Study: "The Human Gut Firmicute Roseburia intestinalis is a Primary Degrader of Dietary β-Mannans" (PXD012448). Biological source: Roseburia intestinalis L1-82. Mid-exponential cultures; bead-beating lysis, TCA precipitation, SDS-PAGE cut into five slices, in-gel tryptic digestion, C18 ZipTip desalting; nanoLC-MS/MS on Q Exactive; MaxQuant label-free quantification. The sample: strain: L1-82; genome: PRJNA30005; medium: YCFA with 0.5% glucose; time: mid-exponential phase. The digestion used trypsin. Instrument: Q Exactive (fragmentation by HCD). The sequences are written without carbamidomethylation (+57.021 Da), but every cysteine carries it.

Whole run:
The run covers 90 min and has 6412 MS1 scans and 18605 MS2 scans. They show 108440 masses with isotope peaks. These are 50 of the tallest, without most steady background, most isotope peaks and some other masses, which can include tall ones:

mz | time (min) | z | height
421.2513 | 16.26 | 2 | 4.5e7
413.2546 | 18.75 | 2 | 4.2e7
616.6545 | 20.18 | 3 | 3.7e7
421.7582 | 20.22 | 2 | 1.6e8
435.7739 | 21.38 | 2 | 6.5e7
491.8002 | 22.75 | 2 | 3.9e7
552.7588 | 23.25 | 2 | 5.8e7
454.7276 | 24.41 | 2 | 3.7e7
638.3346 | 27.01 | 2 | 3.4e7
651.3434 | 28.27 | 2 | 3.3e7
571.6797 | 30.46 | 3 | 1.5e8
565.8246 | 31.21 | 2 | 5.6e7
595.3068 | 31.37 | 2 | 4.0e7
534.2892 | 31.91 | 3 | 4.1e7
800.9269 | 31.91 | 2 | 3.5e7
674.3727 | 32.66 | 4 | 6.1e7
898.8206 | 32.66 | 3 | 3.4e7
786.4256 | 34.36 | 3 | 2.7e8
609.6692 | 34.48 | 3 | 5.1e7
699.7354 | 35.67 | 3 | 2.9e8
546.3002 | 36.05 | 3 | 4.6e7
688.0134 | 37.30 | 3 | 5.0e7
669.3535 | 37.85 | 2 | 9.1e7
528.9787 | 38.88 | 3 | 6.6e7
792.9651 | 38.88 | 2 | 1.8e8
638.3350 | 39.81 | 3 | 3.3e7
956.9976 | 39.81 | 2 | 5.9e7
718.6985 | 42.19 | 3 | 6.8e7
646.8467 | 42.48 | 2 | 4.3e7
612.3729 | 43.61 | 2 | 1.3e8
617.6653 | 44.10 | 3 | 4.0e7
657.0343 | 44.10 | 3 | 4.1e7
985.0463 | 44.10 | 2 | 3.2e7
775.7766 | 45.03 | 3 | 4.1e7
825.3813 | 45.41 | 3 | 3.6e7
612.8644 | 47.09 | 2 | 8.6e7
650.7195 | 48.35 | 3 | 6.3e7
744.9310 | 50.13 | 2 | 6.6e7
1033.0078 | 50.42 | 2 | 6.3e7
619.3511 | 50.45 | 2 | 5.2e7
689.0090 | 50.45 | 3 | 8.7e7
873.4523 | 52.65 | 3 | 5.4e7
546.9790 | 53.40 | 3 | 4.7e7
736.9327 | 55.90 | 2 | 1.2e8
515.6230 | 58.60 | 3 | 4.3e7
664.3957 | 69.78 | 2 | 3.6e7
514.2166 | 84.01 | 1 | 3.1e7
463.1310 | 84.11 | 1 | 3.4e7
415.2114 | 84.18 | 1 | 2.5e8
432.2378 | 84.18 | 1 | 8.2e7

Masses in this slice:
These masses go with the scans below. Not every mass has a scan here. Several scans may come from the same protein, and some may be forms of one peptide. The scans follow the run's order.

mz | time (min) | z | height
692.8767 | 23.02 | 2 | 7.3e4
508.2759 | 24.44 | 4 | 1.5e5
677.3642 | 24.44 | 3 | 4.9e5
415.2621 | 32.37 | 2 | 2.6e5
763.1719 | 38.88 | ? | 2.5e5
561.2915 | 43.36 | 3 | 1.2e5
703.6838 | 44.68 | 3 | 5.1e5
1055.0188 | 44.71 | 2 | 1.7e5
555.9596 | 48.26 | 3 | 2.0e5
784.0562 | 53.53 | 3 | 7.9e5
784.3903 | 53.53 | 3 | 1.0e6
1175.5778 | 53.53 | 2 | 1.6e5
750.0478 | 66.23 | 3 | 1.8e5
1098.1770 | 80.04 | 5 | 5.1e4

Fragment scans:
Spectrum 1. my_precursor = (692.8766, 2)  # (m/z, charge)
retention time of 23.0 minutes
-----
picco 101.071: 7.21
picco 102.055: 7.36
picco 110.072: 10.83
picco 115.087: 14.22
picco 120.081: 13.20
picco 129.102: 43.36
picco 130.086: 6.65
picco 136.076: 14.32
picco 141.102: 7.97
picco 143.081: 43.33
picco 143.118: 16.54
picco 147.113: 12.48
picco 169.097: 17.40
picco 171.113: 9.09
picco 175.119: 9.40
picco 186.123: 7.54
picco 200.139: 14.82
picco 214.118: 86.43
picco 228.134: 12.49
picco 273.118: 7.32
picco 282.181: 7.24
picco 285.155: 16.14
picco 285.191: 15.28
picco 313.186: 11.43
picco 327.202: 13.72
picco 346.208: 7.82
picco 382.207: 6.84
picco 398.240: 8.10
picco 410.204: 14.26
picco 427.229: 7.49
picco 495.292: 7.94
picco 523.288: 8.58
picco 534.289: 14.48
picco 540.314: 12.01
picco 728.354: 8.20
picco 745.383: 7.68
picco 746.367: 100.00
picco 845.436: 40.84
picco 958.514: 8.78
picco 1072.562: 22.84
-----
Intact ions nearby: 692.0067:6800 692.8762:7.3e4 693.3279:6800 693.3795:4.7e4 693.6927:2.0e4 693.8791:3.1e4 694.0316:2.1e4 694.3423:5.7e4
Peptide call: unidentified

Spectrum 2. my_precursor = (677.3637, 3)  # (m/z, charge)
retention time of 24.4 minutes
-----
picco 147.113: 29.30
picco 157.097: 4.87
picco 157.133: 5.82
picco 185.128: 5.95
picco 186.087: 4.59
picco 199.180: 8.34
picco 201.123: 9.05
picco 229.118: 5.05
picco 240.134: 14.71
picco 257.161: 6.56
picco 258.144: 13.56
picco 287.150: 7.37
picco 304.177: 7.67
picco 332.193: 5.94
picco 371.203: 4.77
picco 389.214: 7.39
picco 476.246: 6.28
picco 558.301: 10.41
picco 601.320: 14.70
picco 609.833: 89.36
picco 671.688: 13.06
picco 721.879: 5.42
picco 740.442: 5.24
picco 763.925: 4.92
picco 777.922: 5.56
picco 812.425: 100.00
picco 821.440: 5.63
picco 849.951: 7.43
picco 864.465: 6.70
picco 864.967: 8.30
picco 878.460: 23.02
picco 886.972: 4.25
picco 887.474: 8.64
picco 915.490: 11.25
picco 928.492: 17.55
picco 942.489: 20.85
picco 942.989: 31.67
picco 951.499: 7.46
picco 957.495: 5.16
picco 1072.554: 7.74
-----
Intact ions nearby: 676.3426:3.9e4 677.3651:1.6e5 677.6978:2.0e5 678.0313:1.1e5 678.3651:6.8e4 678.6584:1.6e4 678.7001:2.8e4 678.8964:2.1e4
Peptide call: VGLGDRVDFRPTQLSGGQK
Probability: 0.90
Annotation: 812.425 b8 | 609.833 y11 2+ | 942.989 b18 2+ isotope | 147.113 y1 | 878.460 b17 2+ | 942.489 b18 2+ | 928.492 y17-H2O 2+ | 601.320 y11-NH3 2+ | 258.144 y2-NH3 | 671.688 precursor-NH3 3+ | 915.490 y9 | 558.301 b10 2+ | 201.123 LS internal | 304.177 FR internal | 849.951 b16 2+ | 389.214 y4 | 257.161 y2-H2O | 476.246 y5 | 332.193 y3 | 821.440 b15 2+ | 777.922 b14 2+ | 957.495 y18-NH3 2+ | 157.097 b2 | 371.203 y4-H2O | 186.087 GQ internal

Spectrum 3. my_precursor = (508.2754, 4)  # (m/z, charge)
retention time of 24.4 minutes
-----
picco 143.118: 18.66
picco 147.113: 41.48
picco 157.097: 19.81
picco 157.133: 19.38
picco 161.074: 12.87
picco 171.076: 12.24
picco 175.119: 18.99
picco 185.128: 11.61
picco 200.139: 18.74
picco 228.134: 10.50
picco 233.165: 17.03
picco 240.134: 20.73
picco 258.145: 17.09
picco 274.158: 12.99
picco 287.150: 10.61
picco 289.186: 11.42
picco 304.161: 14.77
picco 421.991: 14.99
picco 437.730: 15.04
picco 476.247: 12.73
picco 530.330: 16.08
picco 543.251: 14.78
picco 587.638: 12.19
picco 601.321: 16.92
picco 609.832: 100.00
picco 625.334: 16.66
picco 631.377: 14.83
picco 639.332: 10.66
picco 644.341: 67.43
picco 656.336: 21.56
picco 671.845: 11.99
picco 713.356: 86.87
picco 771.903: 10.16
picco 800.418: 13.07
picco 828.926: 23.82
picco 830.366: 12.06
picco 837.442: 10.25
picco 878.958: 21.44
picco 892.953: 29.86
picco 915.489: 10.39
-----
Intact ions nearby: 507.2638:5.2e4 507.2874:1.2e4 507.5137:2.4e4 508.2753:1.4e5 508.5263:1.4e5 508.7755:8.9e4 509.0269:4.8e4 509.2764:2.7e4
Same neutral mass as scan 2, in a different charge state and at about the same time. The peaks in common include scan 2's b2, y1, y5, y9 and y11 2+.
Peptide call: VGLGDRVDFRPTQLSGGQK
Probability: 0.90
Annotation: 609.832 y11 2+ | 644.341 y18 3+ | 147.113 y1 | 157.097 b2 | 258.145 y2-NH3 | 601.321 y11-NH3 2+ | 625.334 y17 3+ | 800.418 y8-H2O | 476.247 y5 | 587.638 y16 3+ | 228.134 GLG internal | 915.489 y9

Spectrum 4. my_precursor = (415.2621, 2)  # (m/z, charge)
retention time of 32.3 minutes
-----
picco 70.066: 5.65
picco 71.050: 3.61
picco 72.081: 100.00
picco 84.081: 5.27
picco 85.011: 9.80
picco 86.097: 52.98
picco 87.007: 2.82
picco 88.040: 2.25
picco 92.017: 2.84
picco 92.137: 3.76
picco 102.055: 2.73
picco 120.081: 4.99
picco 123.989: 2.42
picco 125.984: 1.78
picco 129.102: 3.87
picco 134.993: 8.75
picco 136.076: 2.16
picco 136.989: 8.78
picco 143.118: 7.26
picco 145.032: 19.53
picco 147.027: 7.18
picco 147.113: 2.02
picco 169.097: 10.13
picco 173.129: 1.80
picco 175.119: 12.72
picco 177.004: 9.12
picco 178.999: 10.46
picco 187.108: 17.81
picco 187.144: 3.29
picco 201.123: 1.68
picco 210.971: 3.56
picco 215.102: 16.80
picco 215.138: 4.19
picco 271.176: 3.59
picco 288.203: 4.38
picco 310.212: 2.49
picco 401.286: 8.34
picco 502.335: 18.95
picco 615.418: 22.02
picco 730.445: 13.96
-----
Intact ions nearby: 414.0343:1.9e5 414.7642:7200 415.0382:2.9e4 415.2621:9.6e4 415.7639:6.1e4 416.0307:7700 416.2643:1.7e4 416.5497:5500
Peptide call: VDLTLIR
Probability: 0.99
Annotation: 72.081 imm(V) | 86.097 imm(L/I) | 615.418 y5 | 502.335 y4 | 187.108 a2 | 215.102 b2 | 730.445 y6 | 175.119 y1 | 401.286 y3 | 288.203 y2 | 215.138 LT internal | 271.176 y2-NH3 | 187.144 LT-CO internal | 88.040 imm(D)

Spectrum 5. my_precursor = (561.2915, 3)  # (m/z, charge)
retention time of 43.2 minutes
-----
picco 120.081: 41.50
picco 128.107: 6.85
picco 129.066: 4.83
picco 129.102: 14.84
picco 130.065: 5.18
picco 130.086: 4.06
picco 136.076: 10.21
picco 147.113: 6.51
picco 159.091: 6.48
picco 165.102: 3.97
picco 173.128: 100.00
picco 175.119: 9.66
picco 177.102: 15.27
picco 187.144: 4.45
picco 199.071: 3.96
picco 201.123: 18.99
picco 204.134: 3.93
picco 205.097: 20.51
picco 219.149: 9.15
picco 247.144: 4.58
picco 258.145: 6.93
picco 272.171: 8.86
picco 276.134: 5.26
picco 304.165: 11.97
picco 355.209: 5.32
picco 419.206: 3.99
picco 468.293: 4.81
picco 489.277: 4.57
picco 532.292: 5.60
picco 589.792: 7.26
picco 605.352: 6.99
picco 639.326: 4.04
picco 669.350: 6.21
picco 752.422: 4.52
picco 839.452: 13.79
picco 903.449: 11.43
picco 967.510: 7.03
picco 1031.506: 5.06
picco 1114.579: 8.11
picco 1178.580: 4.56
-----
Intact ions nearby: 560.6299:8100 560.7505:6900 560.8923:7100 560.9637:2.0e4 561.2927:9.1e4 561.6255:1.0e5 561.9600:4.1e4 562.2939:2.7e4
Peptide call: SIGFVFQSFHLM(+15.99)PR
Probability: 0.99
Annotation: 173.128 a2 | 120.081 imm(F) | 205.097 GF internal | 201.123 b2 | 177.102 GF-CO internal | 839.452 y7-CH4SO | 304.165 GFV internal | 903.449 y7 | 175.119 y1 | 219.149 FV-CO internal | 272.171 y2 | 1114.579 y9-CH4SO | 589.792 y9 2+ | 967.510 y8-CH4SO | 605.352 y5-CH4SO | 258.145 b3 | 669.350 y5 | 532.292 y4 | 355.209 y3-CH4SO | 276.134 FQ internal | 1031.506 y8 | 468.293 y4-CH4SO | 247.144 FV internal | 1178.580 y9 | 752.422 y6-CH4SO | 639.326 y10 2+ | 419.206 y3

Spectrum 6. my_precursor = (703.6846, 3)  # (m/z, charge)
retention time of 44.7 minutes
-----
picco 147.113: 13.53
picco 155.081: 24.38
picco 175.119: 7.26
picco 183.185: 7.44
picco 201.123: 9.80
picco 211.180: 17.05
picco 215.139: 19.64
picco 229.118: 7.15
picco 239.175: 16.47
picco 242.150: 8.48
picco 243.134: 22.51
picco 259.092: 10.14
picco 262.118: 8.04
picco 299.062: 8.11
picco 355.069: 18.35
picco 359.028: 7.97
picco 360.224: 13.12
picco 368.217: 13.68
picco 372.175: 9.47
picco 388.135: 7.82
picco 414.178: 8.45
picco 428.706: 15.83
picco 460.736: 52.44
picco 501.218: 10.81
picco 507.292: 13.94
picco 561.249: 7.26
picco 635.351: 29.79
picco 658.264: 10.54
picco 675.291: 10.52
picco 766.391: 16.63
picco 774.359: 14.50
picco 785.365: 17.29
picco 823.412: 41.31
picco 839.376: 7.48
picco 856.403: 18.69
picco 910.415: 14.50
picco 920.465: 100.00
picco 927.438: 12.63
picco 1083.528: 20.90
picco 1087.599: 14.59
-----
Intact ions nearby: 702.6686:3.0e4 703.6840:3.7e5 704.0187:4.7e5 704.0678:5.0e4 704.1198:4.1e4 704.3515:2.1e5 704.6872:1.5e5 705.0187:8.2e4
Peptide call: IEEELGNAAVYPGMGAFNVK
Probability: 0.99
Annotation: 920.465 y9 | 460.736 y9 2+ | 823.412 y8 | 635.351 y6 | 155.081 PG internal | 243.134 b2 | 1083.528 y10 | 215.139 a2 | 856.403 b8 | 785.365 b7 | 766.391 y7 | 910.415 b9-NH3 | 507.292 y4 | 147.113 y1 | 360.224 y3 | 927.438 b9 | 501.218 b4 | 259.092 EE internal | 372.175 b3 | 242.150 AAV internal | 414.178 PGMGA internal | 262.118 FN internal | 388.135 EEE internal | 839.376 b8-NH3 | 561.249 PGMGAF internal

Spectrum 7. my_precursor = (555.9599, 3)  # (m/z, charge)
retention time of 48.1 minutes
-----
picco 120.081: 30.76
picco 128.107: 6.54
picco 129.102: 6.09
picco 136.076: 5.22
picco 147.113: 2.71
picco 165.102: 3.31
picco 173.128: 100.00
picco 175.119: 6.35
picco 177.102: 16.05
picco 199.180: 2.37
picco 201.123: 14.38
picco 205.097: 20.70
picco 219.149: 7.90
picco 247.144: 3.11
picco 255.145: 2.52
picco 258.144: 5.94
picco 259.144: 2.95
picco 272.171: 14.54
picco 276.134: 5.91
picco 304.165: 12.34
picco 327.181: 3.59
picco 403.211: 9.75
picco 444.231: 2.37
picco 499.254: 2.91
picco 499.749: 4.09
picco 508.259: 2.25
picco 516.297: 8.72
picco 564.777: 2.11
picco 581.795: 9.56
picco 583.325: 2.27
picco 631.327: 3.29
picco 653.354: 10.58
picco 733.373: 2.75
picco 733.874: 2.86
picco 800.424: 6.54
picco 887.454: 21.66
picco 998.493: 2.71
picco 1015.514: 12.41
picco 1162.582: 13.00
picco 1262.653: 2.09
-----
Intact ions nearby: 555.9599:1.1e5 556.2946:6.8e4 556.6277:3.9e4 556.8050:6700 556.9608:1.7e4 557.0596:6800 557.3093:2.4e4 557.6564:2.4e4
Relative to scan 5, this peptide measures about 15.99 Da lighter. Shared peaks include that scan's b2, b3, y1 and y2. Shifted by that mass: that scan's y3 to 403.211, y4 to 516.297, y5 to 653.354, y7 to 887.454, y8 to 1015.514.
Peptide call: SIGFVFQSFHLMPR
Probability: 0.99
Annotation: 173.128 a2 | 120.081 imm(F) | 887.454 y7 | 205.097 GF internal | 177.102 GF-CO internal | 272.171 y2 | 201.123 b2 | 1162.582 y9 | 1015.514 y8 | 304.165 GFV internal | 653.354 y5 | 403.211 y3 | 581.795 y9 2+ | 516.297 y4 | 219.149 FV-CO internal | 800.424 y6 | 175.119 y1 | 258.144 b3 | 276.134 FQ internal | 499.749 y8-NH3 2+ | 327.181 y5 2+ | 631.327 y10 2+ | 247.144 FV internal | 499.254 y8-H2O 2+ | 733.874 y12 2+ isotope | 733.373 y12 2+ | 998.493 y8-NH3 | 255.145 y2-NH3 | 444.231 y7 2+ | 508.259 y8 2+

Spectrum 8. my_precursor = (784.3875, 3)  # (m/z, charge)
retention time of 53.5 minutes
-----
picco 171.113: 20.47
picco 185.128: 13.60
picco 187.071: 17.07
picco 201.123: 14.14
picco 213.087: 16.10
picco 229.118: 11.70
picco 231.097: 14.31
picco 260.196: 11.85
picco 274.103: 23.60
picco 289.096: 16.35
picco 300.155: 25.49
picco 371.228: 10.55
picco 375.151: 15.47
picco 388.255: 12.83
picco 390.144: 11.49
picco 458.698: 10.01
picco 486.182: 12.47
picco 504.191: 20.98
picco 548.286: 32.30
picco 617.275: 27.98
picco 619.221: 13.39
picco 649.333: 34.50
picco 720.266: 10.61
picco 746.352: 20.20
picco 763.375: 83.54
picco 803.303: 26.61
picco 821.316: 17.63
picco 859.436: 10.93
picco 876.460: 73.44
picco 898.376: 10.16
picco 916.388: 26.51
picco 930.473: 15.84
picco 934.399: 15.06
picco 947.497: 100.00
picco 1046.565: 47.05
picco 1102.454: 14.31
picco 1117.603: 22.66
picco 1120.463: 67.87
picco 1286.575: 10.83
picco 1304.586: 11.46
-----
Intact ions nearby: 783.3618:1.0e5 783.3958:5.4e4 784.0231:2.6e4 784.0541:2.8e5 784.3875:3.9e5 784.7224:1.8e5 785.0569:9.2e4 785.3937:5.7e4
Peptide call: SGETEDTTIADLAVALNTCQIK selected as M+1
Probability: 0.99
Annotation: 947.497 y8 | 763.375 y6 | 876.460 y7 | 1120.463 b11 | 1046.565 y9 | 649.333 y5 | 548.286 y4 | 803.303 b8-H2O | 916.388 b9-H2O | 300.155 IAD internal | 274.103 b3 | 1117.603 y10 | 504.191 b5 | 171.113 AV internal | 746.352 y6-NH3 | 821.316 b8 | 187.071 GE internal | 289.096 CQ internal | 213.087 ET-H2O internal | 930.473 y8-NH3 | 375.151 b4 | 934.399 b9 | 231.097 ET internal | 1102.454 b11-H2O | 201.123 DL-CO internal | 185.128 IA internal | 619.221 b6 | 388.255 y3 | 486.182 b5-H2O | 260.196 y2 | 229.118 DL internal | 390.144 TCQ internal | 1304.586 b13 | 859.436 y7-NH3 | 1286.575 b13-H2O | 720.266 b7 | 371.228 y3-NH3

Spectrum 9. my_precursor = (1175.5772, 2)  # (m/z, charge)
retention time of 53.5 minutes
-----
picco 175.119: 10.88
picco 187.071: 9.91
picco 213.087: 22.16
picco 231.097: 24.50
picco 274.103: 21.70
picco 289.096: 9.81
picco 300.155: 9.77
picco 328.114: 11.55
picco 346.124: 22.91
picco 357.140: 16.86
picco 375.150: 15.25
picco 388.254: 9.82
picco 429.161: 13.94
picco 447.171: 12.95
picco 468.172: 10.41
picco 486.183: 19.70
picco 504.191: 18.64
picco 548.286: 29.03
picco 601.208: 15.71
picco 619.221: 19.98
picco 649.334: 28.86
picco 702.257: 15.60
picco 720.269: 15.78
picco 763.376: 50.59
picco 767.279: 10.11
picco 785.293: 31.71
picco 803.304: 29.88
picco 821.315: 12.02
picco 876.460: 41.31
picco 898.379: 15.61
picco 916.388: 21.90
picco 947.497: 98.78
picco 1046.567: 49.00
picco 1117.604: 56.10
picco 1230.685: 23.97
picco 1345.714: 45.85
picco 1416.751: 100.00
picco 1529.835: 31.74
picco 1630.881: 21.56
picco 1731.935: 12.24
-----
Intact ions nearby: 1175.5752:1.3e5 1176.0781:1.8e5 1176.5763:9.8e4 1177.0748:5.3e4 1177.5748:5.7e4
Peptide call: SGETEDTTIADLAVALNTCQIK
Probability: 0.99
Annotation: 1416.751 y13 | 947.497 y8 | 1117.604 y10 | 763.376 y6 | 1046.567 y9 | 1345.714 y12 | 876.460 y7 | 1529.835 y14 | 803.304 b8-H2O | 548.286 y4 | 649.334 y5 | 231.097 ET internal | 1230.685 y11 | 346.124 TED internal | 213.087 ET-H2O internal | 916.388 b9-H2O | 274.103 b3 | 1630.881 y15 | 619.221 b6 | 486.183 b5-H2O | 504.191 b5 | 357.140 b4-H2O | 720.269 b7 | 601.208 b6-H2O | 702.257 b7-H2O | 375.150 b4 | 447.171 TEDT internal | 1731.935 y16 | 821.315 b8 | 328.114 TED-H2O internal | 187.071 GE internal | 388.254 y3 | 289.096 CQ internal | 300.155 IAD internal

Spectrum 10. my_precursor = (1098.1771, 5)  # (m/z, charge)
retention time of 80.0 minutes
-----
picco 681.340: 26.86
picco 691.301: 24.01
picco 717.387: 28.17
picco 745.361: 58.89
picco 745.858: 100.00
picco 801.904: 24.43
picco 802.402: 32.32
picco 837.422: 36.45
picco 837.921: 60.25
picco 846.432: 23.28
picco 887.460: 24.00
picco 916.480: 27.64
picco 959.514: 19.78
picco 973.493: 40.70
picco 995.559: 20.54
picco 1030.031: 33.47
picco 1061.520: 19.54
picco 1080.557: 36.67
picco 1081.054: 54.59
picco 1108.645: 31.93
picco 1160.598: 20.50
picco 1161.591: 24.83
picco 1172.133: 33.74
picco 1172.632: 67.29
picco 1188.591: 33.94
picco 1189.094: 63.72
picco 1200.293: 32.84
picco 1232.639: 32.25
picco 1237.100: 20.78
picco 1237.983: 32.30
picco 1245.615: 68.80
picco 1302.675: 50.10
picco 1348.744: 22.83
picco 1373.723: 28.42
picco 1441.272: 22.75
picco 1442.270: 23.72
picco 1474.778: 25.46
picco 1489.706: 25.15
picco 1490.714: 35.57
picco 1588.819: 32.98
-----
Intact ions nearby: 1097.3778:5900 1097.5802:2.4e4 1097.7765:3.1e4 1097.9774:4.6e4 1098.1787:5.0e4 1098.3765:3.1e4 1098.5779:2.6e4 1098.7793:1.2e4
Peptide call: not identified

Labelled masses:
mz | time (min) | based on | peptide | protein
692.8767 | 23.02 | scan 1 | unknown | -
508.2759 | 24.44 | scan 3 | VGLGDRVDFRPTQLSGGQK | ABC transporter ATP-binding protein YknY (C7G6N2)
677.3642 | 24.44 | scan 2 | VGLGDRVDFRPTQLSGGQK | ABC transporter ATP-binding protein YknY (C7G6N2)
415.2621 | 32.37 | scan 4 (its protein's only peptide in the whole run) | VDLTLIR | nusB (rests on one peptide)
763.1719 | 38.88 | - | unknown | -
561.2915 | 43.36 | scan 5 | SIGFVFQSFHLM(+15.99)PR | ABC transporter ATP-binding protein YknY (C7G6N2)
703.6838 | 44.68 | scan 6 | IEEELGNAAVYPGMGAFNVK | eno
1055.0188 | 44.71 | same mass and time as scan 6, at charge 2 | IEEELGNAAVYPGMGAFNVK | eno
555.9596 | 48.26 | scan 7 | SIGFVFQSFHLMPR | ABC transporter ATP-binding protein YknY (C7G6N2)
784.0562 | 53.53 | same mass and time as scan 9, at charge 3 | SGETEDTTIADLAVALNTCQIK | eno
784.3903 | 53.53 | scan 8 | SGETEDTTIADLAVALNTCQIK selected as M+1 | eno
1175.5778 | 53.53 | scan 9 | SGETEDTTIADLAVALNTCQIK | eno
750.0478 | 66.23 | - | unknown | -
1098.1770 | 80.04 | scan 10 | unknown | -

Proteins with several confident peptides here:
- Scans 2, 3, 5 and 7: 2 peptides of ABC transporter ATP-binding protein YknY (yknY_1, C7G6N2). These scans cover residues 85-98 and 130-148 of its 229 residues.
- Scans 6, 8 and 9: 2 peptides of Enolase (eno, C7G8A2). These scans cover residues 392-413 and 432-451 of its 451 residues.